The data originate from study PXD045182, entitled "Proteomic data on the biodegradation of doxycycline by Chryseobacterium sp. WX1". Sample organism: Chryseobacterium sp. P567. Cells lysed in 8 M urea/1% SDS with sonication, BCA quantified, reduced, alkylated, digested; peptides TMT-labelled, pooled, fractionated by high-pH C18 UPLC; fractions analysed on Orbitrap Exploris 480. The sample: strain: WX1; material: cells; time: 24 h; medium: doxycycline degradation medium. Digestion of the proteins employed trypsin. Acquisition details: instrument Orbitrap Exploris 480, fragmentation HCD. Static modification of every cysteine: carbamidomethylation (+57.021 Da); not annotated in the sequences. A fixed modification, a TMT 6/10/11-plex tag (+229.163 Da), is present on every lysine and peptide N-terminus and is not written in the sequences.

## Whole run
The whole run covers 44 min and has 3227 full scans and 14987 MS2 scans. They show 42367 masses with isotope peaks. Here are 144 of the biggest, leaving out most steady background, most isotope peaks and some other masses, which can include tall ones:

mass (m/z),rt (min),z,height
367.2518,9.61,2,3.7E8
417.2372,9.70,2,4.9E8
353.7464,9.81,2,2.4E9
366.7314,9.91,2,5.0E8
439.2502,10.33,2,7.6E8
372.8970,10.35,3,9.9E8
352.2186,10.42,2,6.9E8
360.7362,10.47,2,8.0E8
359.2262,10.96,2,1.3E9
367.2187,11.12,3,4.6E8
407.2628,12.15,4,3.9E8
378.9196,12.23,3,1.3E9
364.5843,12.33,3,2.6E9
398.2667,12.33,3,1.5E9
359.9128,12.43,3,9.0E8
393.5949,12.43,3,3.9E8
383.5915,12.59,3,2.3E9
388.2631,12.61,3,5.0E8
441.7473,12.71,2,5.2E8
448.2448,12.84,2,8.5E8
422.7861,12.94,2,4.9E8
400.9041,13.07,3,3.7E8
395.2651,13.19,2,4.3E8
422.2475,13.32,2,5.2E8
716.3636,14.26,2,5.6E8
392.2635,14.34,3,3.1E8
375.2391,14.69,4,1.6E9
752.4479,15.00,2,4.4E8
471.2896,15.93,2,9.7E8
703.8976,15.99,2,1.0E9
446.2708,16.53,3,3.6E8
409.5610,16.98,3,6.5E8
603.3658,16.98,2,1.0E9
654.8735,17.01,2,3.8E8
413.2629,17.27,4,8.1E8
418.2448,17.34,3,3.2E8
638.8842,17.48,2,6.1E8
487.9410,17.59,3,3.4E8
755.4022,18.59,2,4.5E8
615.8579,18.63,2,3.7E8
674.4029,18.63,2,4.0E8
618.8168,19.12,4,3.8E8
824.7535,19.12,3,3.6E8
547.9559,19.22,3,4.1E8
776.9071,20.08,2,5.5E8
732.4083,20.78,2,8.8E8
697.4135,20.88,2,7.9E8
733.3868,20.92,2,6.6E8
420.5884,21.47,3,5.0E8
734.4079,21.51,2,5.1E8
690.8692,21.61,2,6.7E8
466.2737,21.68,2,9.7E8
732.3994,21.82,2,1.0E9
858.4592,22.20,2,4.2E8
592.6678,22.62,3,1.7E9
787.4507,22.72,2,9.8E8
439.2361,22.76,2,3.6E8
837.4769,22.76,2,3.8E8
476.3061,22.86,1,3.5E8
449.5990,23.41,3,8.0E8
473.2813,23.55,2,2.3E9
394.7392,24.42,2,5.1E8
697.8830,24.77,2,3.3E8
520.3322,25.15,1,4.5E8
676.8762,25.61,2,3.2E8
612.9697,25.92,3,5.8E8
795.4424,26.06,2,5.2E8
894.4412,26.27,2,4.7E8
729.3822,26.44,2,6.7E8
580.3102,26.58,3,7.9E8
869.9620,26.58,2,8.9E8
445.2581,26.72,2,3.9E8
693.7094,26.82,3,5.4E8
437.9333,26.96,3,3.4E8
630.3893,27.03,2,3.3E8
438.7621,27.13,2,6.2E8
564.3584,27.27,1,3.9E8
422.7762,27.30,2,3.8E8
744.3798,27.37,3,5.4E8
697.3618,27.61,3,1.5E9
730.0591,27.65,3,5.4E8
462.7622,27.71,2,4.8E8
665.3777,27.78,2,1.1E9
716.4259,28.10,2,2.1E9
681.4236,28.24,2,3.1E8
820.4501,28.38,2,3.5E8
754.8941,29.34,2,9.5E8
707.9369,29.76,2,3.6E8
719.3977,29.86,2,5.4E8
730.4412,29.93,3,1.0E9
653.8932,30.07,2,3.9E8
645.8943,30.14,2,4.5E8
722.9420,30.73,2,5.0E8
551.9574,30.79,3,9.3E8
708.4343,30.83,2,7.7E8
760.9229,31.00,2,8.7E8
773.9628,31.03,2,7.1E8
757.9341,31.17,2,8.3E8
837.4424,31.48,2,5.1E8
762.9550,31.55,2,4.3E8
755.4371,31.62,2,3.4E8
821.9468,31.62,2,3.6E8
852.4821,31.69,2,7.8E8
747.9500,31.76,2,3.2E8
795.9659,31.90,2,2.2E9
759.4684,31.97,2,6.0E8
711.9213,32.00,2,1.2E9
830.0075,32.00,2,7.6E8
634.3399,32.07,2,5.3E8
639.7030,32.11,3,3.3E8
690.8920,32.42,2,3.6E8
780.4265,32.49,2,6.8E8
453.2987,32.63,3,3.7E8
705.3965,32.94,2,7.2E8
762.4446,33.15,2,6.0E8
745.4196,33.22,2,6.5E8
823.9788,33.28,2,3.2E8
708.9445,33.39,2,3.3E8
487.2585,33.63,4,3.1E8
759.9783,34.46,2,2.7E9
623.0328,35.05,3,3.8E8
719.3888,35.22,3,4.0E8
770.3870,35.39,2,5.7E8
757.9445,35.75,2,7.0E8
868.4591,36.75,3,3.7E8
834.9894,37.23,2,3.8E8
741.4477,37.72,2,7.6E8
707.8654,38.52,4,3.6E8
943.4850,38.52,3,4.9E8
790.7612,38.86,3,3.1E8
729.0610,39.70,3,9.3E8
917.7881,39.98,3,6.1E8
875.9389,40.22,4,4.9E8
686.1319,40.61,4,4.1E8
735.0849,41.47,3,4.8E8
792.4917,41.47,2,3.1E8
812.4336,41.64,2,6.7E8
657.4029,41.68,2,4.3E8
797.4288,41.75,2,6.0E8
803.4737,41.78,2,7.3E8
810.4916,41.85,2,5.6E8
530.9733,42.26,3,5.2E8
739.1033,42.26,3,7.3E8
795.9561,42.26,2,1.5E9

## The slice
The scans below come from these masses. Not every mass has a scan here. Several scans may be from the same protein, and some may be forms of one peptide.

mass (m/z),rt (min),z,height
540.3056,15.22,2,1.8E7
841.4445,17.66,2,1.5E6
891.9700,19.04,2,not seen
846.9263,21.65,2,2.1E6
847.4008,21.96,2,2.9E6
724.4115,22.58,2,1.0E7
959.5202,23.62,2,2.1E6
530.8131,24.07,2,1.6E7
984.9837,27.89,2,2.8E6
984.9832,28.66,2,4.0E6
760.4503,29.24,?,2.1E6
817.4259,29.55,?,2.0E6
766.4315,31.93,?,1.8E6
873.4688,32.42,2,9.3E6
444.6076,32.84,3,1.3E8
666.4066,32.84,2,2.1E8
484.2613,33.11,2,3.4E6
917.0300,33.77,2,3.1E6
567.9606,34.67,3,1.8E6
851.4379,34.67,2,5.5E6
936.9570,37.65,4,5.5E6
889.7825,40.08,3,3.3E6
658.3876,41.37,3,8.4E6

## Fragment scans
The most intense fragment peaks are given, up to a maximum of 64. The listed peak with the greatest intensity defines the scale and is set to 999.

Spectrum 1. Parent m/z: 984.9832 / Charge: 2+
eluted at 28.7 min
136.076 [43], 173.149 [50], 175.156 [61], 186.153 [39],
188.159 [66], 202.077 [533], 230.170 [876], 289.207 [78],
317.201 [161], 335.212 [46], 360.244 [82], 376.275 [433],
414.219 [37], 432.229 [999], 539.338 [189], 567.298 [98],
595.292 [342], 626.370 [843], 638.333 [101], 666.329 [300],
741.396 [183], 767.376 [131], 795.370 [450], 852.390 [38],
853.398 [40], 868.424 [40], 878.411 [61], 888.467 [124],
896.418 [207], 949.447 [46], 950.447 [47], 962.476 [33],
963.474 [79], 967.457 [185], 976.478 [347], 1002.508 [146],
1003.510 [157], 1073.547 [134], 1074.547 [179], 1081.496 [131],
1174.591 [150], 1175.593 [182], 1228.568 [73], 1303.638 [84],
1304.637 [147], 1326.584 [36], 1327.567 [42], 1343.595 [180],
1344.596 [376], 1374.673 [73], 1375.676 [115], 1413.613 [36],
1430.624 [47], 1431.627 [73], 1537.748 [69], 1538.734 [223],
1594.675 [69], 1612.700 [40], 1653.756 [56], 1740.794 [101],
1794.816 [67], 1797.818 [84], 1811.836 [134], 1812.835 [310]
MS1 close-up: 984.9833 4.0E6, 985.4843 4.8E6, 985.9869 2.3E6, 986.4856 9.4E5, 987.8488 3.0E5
Best match: SDYAETANFN(deam)SYK, probability 0.99
Fragment assignments: y1 (376.275), y2 (539.338), y3 (626.370), y4 (741.396), y5 (888.467), y6 (1002.508), y7 (1073.547), y8 (1174.591), y9 (1303.638), y10 (1374.673), y11 (1537.748), b1 (317.201), b2 (432.229), b3 (595.292), b4 (666.329), b5 (795.370), b6 (896.418), b7 (967.457), b8 (1081.496), b9 (1228.568), b10 (1343.595), b11 (1430.624), b2-18 (414.219), b6-18 (878.411), b7-18 (949.447), a1 (289.207), a3 (567.298), a4 (638.333), a5 (767.376), a6 (868.424), imm Y (136.076), whole tag (230.170), b7-18 M+1 (950.447), y6 M+1 (1003.510), y7 M+1 (1074.547), y8 M+1 (1175.593), y10 M+1 (1375.676), b11 M+1 (1431.627)

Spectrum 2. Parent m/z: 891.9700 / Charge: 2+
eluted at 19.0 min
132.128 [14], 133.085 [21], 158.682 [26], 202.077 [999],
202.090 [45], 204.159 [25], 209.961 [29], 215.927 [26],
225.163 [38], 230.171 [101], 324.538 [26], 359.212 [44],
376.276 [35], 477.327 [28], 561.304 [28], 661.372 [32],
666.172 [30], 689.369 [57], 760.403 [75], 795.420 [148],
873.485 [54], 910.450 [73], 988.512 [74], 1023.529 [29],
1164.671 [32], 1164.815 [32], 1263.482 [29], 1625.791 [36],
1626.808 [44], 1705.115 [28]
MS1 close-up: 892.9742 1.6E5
Best match: ETTQALN(deam)ACSTK, probability 0.99
Fragment assignments: y1 (376.276), y2 (477.327), y5 (795.420), y6 (910.450), y7 (1023.529), b1 (359.212), b3 (561.304), b4 (689.369), b5 (760.403), b6 (873.485), b7 (988.512), a4 (661.372), whole tag (230.171)

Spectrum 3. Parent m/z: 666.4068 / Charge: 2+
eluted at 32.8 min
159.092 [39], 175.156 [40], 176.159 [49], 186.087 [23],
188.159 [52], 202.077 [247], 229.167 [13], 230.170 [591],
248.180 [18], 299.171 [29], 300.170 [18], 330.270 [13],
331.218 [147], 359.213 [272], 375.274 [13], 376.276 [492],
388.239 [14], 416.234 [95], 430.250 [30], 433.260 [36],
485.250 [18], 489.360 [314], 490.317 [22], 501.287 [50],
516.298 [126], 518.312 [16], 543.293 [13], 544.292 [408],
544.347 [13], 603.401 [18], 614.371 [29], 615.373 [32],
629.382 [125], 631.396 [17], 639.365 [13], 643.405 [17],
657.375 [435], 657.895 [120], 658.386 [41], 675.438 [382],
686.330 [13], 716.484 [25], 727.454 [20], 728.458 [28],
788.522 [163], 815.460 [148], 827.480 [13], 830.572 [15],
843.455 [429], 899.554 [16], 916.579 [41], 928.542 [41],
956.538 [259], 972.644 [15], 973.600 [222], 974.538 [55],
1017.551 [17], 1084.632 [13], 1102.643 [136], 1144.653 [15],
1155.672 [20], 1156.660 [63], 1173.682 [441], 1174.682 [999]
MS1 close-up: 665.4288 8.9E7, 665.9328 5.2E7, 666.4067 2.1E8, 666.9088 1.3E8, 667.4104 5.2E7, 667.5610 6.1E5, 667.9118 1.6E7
Best match: EGQLWIK, probability 0.98
Fragment assignments: y1 (376.276), y2 (489.360), y3 (675.438), y4 (788.522), y5 (916.579), y6 (973.600), b1 (359.213), b2 (416.234), b3 (544.292), b4 (657.375), b5 (843.455), b6 (956.538), y5-17 (899.554), b4-18 (639.365), a1 (331.218), a2 (388.239), a3 (516.298), a4 (629.382), a5 (815.460), a6 (928.542), precursor-17^2 (657.895), int(GQ) (186.087), int(GQL) (299.171), int(LW) (300.170), int(GQLW) (485.250), imm W (159.092), whole tag (230.170)
Likely interfering peptide: EAAILLNK (2+, m/z 665.43): b2 (430.250), y2 (490.317), b3 (501.287), y3 (603.401), b4 (614.371), y4 (716.484), b5 (727.454)

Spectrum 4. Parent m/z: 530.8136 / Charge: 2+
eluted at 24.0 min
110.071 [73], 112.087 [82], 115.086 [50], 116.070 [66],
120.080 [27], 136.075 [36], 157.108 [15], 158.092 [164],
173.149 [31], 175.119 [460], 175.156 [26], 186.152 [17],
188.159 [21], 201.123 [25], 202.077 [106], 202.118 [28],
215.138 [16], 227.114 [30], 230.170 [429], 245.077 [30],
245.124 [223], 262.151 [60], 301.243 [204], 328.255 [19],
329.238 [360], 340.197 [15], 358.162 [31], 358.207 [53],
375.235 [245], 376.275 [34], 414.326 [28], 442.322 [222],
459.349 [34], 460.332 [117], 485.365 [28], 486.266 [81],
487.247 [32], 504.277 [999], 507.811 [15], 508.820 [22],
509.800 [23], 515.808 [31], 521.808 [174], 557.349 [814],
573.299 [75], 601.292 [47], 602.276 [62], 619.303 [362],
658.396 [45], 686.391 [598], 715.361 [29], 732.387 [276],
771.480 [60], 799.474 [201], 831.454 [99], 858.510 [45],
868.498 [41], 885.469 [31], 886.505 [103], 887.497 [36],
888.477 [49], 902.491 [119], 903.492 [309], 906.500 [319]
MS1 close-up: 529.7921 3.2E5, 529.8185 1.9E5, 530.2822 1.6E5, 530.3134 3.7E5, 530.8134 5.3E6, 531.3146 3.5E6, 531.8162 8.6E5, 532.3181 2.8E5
Best match: VLN(deam)ELSR, probability 0.99
Fragment assignments: y1 (175.119), y2 (262.151), y3 (375.235), y4 (504.277), y5 (619.303), y6 (732.387), b1 (329.238), b2 (442.322), b3 (557.349), b4 (686.391), b5 (799.474), b6 (886.505), y1-18 (157.108), y1-17 (158.092), y2-17 (245.124), y3-17 (358.207), y4-18 (486.266), y4-17 (487.247), y5-18 (601.292), y5-17 (602.276), y6-17 (715.361), b6-18 (868.498), a1 (301.243), a2 (414.326), a4 (658.396), a5 (771.480), a6 (858.510), precursor-18^2 (521.808), int(LS) (201.123), int(N(deam)E) (245.077), int(LN(deam)E) (358.162), imm R-17 (112.087), whole tag (230.170)

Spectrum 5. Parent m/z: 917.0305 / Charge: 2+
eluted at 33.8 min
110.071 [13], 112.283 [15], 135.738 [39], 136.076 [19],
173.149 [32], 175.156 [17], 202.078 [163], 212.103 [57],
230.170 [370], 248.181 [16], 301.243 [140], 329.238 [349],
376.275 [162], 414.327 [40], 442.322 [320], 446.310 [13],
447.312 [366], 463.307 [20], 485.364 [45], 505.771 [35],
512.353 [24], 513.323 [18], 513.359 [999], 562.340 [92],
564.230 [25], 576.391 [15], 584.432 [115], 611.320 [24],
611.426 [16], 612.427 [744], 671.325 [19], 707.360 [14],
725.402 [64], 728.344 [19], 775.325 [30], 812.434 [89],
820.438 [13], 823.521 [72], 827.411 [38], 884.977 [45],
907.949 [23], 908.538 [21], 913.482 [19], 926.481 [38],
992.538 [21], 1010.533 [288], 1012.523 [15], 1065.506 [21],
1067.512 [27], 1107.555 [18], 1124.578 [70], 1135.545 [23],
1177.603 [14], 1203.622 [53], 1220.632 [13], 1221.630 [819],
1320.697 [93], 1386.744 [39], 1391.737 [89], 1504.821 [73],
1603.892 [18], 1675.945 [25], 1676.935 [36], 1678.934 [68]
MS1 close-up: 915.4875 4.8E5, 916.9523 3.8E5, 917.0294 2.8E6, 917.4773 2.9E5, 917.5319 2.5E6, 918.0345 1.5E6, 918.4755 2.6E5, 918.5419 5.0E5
Best match: VIAVPNPTSYDAK, probability 0.99
Fragment assignments: y1 (376.275), y2 (447.312), y3 (562.340), y4 (725.402), y5 (812.434), y6 (913.482), y7 (1010.533), y7^2 (505.771), y8 (1124.578), y9 (1221.630), y9^2 (611.320), y10 (1320.697), y11 (1391.737), y12 (1504.821), b1 (329.238), b2 (442.322), b3 (513.359), b4 (612.427), b6 (823.521), b11 (1386.744), y8-17 (1107.555), y9-18 (1203.622), a1 (301.243), a2 (414.327), a3 (485.364), a4 (584.432), int(PN) (212.103), int(PTSYD) (564.230), imm Y (136.076), whole tag (230.170)

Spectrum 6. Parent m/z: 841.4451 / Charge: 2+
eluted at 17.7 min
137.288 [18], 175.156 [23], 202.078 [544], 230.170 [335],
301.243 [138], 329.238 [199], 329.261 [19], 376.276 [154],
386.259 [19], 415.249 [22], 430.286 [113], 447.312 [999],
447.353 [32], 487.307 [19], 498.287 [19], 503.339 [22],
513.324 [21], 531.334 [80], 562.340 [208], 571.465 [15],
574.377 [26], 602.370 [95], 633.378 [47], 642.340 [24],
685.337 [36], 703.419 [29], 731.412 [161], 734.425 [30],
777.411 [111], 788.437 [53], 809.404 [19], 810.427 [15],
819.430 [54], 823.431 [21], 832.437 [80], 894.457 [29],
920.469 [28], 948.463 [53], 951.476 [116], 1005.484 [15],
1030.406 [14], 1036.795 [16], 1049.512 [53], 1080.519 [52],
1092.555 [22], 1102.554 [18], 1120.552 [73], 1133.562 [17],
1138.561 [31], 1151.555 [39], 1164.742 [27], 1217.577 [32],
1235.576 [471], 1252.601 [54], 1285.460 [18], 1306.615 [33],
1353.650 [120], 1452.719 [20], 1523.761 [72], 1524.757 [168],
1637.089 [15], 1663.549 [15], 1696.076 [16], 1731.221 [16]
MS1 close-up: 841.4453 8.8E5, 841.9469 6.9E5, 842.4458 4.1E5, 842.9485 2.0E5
Best match: VTTAEGCTAN(deam)AK, probability 0.99
Fragment assignments: y1 (376.276), y2 (447.312), y3 (562.340), y4 (633.378), y5 (734.425), y6 (894.457), y7 (951.476), y8 (1080.519), y9 (1151.555), y10 (1252.601), y11 (1353.650), b1 (329.238), b2 (430.286), b3 (531.334), b4 (602.370), b5 (731.412), b6 (788.437), b7 (948.463), b8 (1049.512), b9 (1120.552), b10 (1235.576), b11 (1306.615), b3-18 (513.324), b10-18 (1217.577), a1 (301.243), a3 (503.339), a4 (574.377), a5 (703.419), a7 (920.469), a9 (1092.555), precursor-18^2 (832.437), whole tag (230.170)

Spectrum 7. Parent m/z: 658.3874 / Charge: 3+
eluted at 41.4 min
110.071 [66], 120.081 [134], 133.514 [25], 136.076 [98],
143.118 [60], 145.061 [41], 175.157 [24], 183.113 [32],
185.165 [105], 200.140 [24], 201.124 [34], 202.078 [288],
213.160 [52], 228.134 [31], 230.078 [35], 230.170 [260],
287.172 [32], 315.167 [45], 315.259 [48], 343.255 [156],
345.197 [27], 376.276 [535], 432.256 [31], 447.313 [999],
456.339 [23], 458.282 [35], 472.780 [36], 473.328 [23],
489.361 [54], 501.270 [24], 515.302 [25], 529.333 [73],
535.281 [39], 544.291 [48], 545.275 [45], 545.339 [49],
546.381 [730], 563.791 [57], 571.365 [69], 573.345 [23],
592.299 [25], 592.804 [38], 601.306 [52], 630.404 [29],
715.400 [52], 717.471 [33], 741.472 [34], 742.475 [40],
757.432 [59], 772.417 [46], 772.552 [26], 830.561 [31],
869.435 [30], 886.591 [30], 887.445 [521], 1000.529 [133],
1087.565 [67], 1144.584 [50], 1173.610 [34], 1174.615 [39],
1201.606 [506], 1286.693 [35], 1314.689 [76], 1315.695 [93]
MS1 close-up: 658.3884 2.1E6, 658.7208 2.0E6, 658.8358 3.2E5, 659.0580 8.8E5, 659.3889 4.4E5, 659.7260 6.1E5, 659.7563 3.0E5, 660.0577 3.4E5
Best match: IWEGGDLSGGILVAK, probability 0.99
Fragment assignments: y1 (376.276), y2 (447.313), y3 (546.381), y5 (772.552), y7 (886.591), b1 (343.255), b2 (529.333), b4 (715.400), b5 (772.417), b6 (887.445), b7 (1000.529), b8 (1087.565), b9 (1144.584), b10 (1201.606), b11 (1314.689), b6-18 (869.435), a1 (315.259), a10 (1173.610), a11 (1286.693), int(SG) (145.061), int(LS-18) (183.113), int(LV-28) (185.165), int(LS) (201.124), int(LV) (213.160), int(GGI) (228.134), int(GGD) (230.078), int(LSGG) (315.167), whole tag (230.170), a10 M+1 (1174.615), b11 M+1 (1315.695)

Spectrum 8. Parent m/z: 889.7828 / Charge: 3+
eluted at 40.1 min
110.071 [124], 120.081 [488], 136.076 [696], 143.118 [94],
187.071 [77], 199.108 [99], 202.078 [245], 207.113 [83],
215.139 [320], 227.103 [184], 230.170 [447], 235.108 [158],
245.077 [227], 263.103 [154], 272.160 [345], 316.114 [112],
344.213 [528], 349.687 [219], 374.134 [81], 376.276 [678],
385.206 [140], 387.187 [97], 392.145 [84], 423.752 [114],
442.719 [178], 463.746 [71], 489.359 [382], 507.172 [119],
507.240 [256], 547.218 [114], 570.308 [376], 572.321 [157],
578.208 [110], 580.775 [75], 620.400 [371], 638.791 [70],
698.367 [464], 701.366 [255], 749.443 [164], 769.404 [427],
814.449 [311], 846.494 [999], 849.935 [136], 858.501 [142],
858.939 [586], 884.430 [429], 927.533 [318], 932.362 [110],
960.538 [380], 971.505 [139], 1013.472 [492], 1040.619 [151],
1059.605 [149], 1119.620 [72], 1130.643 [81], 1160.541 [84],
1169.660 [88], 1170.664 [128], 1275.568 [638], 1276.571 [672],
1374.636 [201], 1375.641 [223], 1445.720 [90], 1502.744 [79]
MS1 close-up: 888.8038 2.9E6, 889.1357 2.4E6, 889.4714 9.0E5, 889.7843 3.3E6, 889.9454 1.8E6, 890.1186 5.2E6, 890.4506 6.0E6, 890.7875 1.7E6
Best match: NPEQADEFDVYQVN(deam)PAMLK, probability 0.75; alternatively NPEQADEFDVYQ(deam)VNPAMLK, probability 0.25
The site of the modification is ambiguous.
Fragment assignments under the best match: y1 (376.276), y2 (489.359), y3 (620.400), y8 (1130.643), b1 (344.213), b3 (570.308), b4 (698.367), b5 (769.404), b6 (884.430), b7 (1013.472), b8 (1160.541), b9 (1275.568), b10 (1374.636), int(ADE) (316.114), int(DEF-18) (374.134), int(DEF) (392.145), int(DEFD) (507.172), imm F (120.081), imm Y (136.076), whole tag (230.170), b9 M+1 (1276.571), b10 M+1 (1375.641)

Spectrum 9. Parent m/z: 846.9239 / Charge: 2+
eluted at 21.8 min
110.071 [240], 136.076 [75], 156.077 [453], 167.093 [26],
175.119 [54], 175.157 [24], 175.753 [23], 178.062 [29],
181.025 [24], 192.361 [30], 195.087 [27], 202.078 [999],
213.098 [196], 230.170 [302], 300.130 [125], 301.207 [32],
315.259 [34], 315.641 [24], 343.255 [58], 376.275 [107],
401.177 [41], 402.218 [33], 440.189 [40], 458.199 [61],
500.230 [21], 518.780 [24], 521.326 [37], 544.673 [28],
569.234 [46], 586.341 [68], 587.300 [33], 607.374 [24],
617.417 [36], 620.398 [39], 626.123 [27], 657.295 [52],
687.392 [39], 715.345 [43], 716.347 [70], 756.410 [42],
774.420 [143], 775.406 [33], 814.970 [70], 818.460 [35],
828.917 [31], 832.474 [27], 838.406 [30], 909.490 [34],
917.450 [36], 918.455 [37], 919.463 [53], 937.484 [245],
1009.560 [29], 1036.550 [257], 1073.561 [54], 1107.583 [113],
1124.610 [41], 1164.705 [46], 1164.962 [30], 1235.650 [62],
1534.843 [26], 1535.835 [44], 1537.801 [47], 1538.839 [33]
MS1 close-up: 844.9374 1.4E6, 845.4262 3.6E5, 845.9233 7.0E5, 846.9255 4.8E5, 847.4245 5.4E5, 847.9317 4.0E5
Best match: INETSYVAQGTSGH, probability 0.99
Fragment assignments: y1 (156.077), y2 (213.098), y3 (300.130), y4 (401.177), y5 (458.199), y7 (657.295), b1 (343.255), b3 (586.341), b4 (687.392), b5 (774.420), b6 (937.484), b7 (1036.550), b8 (1107.583), b9 (1235.650), y2-18 (195.087), y5-18 (440.189), y6-17 (569.234), b5-18 (756.410), b6-18 (919.463), a1 (315.259), a6 (909.490), precursor-17^2 (838.406), imm H (110.071), imm Y (136.076), whole tag (230.170)

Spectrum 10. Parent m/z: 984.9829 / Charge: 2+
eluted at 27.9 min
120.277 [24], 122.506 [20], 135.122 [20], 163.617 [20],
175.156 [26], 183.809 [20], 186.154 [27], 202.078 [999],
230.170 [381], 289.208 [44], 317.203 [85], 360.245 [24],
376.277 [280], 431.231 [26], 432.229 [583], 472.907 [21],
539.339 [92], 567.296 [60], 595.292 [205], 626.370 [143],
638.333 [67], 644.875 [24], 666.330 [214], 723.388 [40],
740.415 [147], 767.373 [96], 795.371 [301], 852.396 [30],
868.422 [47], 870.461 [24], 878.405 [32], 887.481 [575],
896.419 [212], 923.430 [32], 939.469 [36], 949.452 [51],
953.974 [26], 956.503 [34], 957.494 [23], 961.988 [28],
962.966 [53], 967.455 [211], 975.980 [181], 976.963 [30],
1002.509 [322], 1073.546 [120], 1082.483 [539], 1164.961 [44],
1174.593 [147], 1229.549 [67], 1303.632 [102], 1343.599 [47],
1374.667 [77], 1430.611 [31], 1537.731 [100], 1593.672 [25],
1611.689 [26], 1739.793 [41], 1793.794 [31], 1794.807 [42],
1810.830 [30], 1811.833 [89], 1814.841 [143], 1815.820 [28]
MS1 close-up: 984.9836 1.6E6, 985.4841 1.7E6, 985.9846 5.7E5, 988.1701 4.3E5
The same precursor as scan 1. A modification may sit on another residue here, which would move the fragments between the two sites. The peaks in common include that scan's y2, y3, y6, y7, y8, y9, y10 and y11.
Best match: SDYAETAN(deam)FNSYK, probability 0.99
Fragment assignments: y1 (376.277), y2 (539.339), y3 (626.370), y4 (740.415), y5 (887.481), y6 (1002.509), y7 (1073.546), y8 (1174.593), y9 (1303.632), y10 (1374.667), y11 (1537.731), b1 (317.203), b2 (432.229), b3 (595.292), b4 (666.330), b5 (795.371), b6 (896.419), b7 (967.455), b8 (1082.483), b9 (1229.549), b10 (1343.599), y4-17 (723.388), y5-17 (870.461), b6-18 (878.405), b7-18 (949.452), a1 (289.208), a3 (567.296), a4 (638.333), a5 (767.373), a6 (868.422), precursor-18^2 (975.980), whole tag (230.170)

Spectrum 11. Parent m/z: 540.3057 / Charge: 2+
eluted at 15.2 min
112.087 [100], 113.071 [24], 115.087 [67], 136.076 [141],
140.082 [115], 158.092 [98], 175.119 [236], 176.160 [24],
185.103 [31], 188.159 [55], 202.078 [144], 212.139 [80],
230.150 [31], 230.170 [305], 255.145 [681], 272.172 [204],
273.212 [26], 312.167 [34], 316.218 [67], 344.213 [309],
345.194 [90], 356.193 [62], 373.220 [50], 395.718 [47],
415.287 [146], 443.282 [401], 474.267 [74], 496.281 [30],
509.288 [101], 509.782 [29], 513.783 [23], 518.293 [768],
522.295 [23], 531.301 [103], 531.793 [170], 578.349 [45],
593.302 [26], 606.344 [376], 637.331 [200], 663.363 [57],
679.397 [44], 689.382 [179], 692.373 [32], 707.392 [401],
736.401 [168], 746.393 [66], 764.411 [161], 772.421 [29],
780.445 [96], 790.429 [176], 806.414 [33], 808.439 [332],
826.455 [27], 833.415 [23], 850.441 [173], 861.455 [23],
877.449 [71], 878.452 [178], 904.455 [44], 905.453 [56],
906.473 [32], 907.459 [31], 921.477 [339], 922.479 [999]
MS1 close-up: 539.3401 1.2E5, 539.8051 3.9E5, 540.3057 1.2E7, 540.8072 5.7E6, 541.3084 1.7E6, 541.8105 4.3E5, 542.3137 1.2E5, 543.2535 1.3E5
Best match: NVYTTPR, probability 0.99
Fragment assignments: y1 (175.119), y2 (272.172), y3 (373.220), y4 (474.267), y5 (637.331), y6 (736.401), b1 (344.213), b2 (443.282), b3 (606.344), b4 (707.392), b5 (808.439), y1-17 (158.092), y2-17 (255.145), y3-17 (356.193), b4-18 (689.382), b5-18 (790.429), a1 (316.218), a2 (415.287), a3 (578.349), a4 (679.397), a5 (780.445), precursor-18^2 (531.301), precursor-17^2 (531.793), imm R-17 (112.087), imm Y (136.076), whole tag (230.170)

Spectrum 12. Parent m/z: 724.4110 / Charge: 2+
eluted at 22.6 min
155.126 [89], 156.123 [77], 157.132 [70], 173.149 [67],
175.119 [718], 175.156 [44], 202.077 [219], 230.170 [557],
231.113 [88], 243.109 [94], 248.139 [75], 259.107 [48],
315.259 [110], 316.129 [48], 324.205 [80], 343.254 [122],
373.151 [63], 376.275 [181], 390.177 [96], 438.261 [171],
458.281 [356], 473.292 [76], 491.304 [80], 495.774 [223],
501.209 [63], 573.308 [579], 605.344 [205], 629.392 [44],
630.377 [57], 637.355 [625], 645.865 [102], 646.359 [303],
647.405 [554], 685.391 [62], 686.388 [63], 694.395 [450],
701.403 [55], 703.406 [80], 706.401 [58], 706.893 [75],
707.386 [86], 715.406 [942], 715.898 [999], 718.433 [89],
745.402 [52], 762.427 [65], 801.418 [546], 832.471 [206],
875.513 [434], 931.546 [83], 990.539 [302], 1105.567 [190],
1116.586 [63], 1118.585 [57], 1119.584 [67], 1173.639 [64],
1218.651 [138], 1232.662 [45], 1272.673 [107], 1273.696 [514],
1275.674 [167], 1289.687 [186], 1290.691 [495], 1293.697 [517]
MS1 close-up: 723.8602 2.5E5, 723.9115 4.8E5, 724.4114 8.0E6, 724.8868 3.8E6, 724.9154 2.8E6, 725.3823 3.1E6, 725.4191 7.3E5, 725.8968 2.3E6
Best match: LN(deam)DIDKDR, probability 0.99
Fragment assignments: y1 (175.119), y3 (647.405), y4 (762.427), y5 (875.513), y5^2 (438.261), y6 (990.539), y6^2 (495.774), y7 (1105.567), b1 (343.254), b2 (458.281), b3 (573.308), b4 (686.388), b5 (801.418), b7 (1273.696), b7^2 (637.355), y3-18 (629.392), y3-17 (630.377), y4-17 (745.402), a1 (315.259), precursor-18^2 (715.406), precursor-17^2 (715.898), int(DK) (473.292), int(DIDK) (701.403), whole tag (230.170)

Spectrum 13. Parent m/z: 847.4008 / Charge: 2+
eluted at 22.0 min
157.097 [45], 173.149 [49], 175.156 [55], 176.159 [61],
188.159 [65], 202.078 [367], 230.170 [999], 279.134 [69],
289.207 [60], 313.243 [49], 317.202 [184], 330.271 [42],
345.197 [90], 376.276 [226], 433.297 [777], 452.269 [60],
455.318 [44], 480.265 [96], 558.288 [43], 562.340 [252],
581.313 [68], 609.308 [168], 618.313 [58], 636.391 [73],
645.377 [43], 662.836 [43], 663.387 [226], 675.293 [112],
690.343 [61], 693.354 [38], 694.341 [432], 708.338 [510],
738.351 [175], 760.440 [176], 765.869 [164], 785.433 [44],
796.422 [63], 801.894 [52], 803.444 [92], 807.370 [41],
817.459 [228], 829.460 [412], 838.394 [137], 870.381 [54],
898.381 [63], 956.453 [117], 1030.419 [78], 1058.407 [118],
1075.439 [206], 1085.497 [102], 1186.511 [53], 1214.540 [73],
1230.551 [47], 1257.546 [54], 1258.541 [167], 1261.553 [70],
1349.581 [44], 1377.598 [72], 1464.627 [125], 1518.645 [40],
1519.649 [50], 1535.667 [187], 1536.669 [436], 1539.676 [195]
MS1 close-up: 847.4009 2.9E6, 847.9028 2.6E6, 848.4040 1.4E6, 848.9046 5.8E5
Best match: unassigned

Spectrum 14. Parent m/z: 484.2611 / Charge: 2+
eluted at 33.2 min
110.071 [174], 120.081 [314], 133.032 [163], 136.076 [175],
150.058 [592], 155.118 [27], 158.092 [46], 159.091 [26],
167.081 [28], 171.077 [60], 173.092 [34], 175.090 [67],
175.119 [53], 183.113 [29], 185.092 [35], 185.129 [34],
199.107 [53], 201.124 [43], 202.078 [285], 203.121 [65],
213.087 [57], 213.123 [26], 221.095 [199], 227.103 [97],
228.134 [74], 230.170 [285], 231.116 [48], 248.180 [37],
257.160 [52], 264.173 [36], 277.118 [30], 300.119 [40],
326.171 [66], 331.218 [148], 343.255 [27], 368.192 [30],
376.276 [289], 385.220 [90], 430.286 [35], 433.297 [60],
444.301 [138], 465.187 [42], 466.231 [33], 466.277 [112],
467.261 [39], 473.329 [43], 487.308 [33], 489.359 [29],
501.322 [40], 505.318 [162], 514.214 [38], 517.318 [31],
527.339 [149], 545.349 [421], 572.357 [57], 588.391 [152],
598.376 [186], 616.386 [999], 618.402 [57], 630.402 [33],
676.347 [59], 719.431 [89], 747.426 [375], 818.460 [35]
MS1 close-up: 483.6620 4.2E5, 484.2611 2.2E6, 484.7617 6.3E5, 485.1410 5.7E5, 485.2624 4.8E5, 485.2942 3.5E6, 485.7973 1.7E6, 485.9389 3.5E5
Best match: TLTAMAM, probability 0.99
Fragment assignments: y1 (150.058), y2 (221.095), b1 (331.218), b2 (444.301), b3 (545.349), b4 (616.386), b5 (747.426), b6 (818.460), b3-18 (527.339), b4-18 (598.376), a4 (588.391), a5 (719.431), int(TA) (173.092), whole tag (230.170)

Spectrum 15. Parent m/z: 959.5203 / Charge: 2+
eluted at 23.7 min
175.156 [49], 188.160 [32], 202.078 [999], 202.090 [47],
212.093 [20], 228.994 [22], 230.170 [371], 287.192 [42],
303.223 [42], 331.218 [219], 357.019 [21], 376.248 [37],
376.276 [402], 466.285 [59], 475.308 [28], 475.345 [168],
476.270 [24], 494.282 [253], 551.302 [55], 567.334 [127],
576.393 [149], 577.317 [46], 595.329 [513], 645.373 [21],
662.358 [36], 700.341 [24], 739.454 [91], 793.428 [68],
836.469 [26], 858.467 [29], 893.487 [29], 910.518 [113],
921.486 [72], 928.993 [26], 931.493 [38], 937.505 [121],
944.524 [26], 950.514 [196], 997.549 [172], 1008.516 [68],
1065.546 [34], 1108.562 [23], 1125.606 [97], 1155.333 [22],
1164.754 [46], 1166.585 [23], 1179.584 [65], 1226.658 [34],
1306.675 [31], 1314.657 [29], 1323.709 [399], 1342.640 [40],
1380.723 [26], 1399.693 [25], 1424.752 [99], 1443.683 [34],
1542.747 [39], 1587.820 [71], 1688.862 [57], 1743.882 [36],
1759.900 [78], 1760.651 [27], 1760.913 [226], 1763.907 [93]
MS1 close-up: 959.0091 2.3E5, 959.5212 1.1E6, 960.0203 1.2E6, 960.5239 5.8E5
Best match: TYTPTQSGNYTVK, probability 0.99
Fragment assignments: y1 (376.276), y2 (475.345), y3 (576.393), y4 (739.454), y6 (910.518), y7 (997.549), y8 (1125.606), y9 (1226.658), y10 (1323.709), y10^2 (662.358), y11 (1424.752), y12 (1587.820), b1 (331.218), b2 (494.282), b3 (595.329), b5 (793.428), b6 (921.486), b7 (1008.516), b8 (1065.546), b9 (1179.584), b10 (1342.640), b11 (1443.683), b12 (1542.747), y5-17 (836.469), y6-17 (893.487), y10-17 (1306.675), b2-18 (476.270), b3-18 (577.317), a1 (303.223), a2 (466.285), a3 (567.334), a10 (1314.657), precursor-18^2 (950.514), whole tag (230.170)

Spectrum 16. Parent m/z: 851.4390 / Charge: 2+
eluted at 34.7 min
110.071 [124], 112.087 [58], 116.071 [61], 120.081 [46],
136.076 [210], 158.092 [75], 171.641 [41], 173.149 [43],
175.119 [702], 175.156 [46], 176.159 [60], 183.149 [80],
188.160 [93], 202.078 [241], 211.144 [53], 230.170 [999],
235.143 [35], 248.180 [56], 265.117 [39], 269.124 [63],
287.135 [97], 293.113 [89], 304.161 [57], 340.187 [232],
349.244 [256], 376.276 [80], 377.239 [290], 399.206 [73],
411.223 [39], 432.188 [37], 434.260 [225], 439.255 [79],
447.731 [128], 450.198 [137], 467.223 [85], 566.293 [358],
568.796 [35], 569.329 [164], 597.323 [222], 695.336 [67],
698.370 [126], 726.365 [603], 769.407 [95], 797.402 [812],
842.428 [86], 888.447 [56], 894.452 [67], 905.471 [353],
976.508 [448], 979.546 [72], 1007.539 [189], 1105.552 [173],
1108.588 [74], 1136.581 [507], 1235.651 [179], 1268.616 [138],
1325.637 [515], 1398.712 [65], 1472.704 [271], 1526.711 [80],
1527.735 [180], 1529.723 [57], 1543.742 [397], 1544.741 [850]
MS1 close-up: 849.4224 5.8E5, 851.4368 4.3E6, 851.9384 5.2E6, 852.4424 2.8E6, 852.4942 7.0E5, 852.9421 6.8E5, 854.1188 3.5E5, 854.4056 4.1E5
Best match: FGYEAPIEVYER, probability 0.99
Fragment assignments: y1 (175.119), y2 (304.161), y3 (467.223), y4 (566.293), y5 (695.336), y7 (905.471), y8 (976.508), y9 (1105.552), y10 (1268.616), y11 (1325.637), b1 (377.239), b2 (434.260), b3 (597.323), b4 (726.365), b5 (797.402), b6 (894.452), b7 (1007.539), b8 (1136.581), b9 (1235.651), b10 (1398.712), y1-17 (158.092), y2-17 (287.135), y3-17 (450.198), y7-17 (888.447), a1 (349.244), a3 (569.329), a4 (698.370), a5 (769.407), a7 (979.546), a8 (1108.588), precursor-18^2 (842.428), int(PI-28) (183.149), int(PI) (211.144), int(YE-28) (265.117), int(YE) (293.113), int(PIE) (340.187), int(EAPI) (411.223), int(PIEV) (439.255), imm R-17 (112.087), imm F (120.081), imm Y (136.076), whole tag (230.170)

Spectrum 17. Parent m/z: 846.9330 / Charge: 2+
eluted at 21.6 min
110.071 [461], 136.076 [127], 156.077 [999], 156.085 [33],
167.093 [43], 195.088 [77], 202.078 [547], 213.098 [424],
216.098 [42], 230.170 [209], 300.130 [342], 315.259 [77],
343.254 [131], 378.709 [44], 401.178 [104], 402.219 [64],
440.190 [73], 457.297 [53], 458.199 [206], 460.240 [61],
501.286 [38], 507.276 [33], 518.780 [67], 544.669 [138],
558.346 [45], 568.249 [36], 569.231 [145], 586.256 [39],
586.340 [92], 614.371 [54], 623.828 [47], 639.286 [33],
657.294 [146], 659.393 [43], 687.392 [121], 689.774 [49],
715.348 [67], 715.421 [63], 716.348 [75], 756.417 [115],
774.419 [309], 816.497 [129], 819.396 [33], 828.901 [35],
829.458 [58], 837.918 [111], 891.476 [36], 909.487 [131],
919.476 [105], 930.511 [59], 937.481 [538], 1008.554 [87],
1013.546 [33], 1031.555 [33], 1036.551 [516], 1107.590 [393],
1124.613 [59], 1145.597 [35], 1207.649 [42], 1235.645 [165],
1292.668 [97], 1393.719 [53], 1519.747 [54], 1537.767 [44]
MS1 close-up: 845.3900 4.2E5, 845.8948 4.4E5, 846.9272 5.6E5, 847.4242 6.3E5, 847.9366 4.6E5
The same precursor as scan 9 and at about the same time. The peaks in common include that scan's b8, b9, y1, y2, y3, y4, y5 and y7.
Best match: INETSYVAQGTSGH, probability 0.90
Fragment assignments: y1 (156.077), y2 (213.098), y3 (300.130), y4 (401.178), y5 (458.199), y6 (586.256), y7 (657.294), b1 (343.254), b2 (457.297), b3 (586.340), b4 (687.392), b5 (774.419), b6 (937.481), b7 (1036.551), b8 (1107.590), b9 (1235.645), b10 (1292.668), b11 (1393.719), b13 (1537.767), y2-18 (195.088), y5-18 (440.190), y6-18 (568.249), y6-17 (569.231), y7-18 (639.286), b6-18 (919.476), b13-18 (1519.747), a1 (315.259), a3 (558.346), a4 (659.393), a6 (909.487), a7 (1008.554), a9 (1207.649), precursor-18^2 (837.918), imm H (110.071), imm Y (136.076), whole tag (230.170)

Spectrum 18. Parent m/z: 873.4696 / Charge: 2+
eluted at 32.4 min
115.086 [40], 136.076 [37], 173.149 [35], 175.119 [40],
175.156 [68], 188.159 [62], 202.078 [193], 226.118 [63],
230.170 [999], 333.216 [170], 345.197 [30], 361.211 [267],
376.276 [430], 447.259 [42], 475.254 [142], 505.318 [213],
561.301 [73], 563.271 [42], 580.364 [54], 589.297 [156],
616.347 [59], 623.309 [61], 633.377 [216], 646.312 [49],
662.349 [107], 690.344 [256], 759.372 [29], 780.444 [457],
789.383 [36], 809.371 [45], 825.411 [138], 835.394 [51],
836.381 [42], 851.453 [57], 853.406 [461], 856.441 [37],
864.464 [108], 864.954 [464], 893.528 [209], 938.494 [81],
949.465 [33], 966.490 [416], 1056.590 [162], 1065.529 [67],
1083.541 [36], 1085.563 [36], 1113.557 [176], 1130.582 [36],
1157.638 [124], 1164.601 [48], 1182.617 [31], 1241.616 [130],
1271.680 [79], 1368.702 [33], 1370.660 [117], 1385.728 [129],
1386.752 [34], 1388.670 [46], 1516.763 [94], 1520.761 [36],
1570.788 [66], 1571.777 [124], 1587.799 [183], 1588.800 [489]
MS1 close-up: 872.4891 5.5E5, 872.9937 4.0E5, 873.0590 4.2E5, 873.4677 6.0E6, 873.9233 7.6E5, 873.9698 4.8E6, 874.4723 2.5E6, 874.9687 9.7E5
Best match: MNNTYIFQEK, probability 0.99
Fragment assignments: y1 (376.276), y2 (505.318), y3 (633.377), y4 (780.444), y5 (893.528), y6 (1056.590), y7 (1157.638), y8 (1271.680), y9 (1385.728), b1 (361.211), b2 (475.254), b3 (589.297), b4 (690.344), b5 (853.406), b6 (966.490), b7 (1113.557), b8 (1241.616), b9 (1370.660), y3-17 (616.347), y9-17 (1368.702), b5-18 (835.394), b5-17 (836.381), b6-17 (949.465), a1 (333.216), a2 (447.259), a3 (561.301), a4 (662.349), a5 (825.411), a6 (938.494), a7 (1085.563), precursor-18^2 (864.464), precursor-17^2 (864.954), imm Y (136.076), whole tag (230.170)

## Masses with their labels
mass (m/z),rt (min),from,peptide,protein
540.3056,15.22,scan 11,NVYTTPR,Class A beta-lactamase-related serine hydrolase (A0A411DP40)
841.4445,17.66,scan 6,VTTAEGCTAN(deam)AK,Gliding motility-associated C-terminal domain-containing protein (A0A411DHS2)
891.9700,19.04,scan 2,ETTQALN(deam)ACSTK,Gliding motility-associated C-terminal domain-containing protein (A0A411DHS2)
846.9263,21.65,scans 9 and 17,INETSYVAQGTSGH,Gliding motility-associated C-terminal domain-containing protein (A0A411DHS2)
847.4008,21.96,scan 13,unknown,-
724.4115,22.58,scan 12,LN(deam)DIDKDR,DUF4136 domain-containing protein (A0A1Z3W945)
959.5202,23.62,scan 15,TYTPTQSGNYTVK,Gliding motility-associated C-terminal domain-containing protein (A0A411DHS2)
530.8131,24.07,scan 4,VLN(deam)ELSR,DUF4136 domain-containing protein (A0A1Z3W945)
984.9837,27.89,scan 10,SDYAETAN(deam)FNSYK,DUF4136 domain-containing protein (A0A1Z3W945)
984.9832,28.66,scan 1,SDYAETANFN(deam)SYK,DUF4136 domain-containing protein (A0A1Z3W945)
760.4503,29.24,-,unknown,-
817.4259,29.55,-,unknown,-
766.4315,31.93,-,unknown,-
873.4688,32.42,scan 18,MNNTYIFQEK,Class A beta-lactamase-related serine hydrolase (A0A411DP40)
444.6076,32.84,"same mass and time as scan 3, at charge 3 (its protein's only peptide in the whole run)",EGQLWIK,rplP (rests on one peptide)
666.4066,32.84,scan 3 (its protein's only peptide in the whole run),EGQLWIK,rplP (rests on one peptide)
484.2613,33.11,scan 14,TLTAMAM,Class A beta-lactamase-related serine hydrolase (A0A411DP40)
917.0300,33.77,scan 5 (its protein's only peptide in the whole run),VIAVPNPTSYDAK,Class I SAM-dependent methyltransferase (A0A411DS34) (rests on one peptide)
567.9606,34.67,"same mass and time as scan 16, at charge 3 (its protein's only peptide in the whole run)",FGYEAPIEVYER,WYL domain-containing protein (A0AAD0Z043) (rests on one peptide)
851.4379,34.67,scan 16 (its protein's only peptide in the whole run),FGYEAPIEVYER,WYL domain-containing protein (A0AAD0Z043) (rests on one peptide)
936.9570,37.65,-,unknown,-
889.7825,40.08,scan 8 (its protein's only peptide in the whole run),NPEQADEFDVYQVN(deam)PAMLK (site uncertain),DNA 3'-5' helicase (A0A411DSE8) (rests on one peptide)
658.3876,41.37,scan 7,IWEGGDLSGGILVAK,Class A beta-lactamase-related serine hydrolase (A0A411DP40)

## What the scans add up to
- Scans 1, 4, 10 and 12: 3 peptides of DUF4136 domain-containing protein (EG352_09660, A0A1Z3W945, Chryseobacterium indologenes). These scans cover residues 26-38 and 49-63 of its 175 residues.
- Scans 2, 6, 9, 15 and 17: 4 peptides of Gliding motility-associated C-terminal domain-containing protein (EU348_01685, A0A411DHS2, Chryseobacterium indologenes). These scans cover residues 306-319, 504-516, 538-549 and 694-705 of its 943 residues.
- Scans 7, 11, 14 and 18: 4 peptides of Class A beta-lactamase-related serine hydrolase (EU348_13100, A0A411DP40, Chryseobacterium indologenes). These scans cover residues 72-86, 121-127, 248-257 and 287-293 of its 420 residues.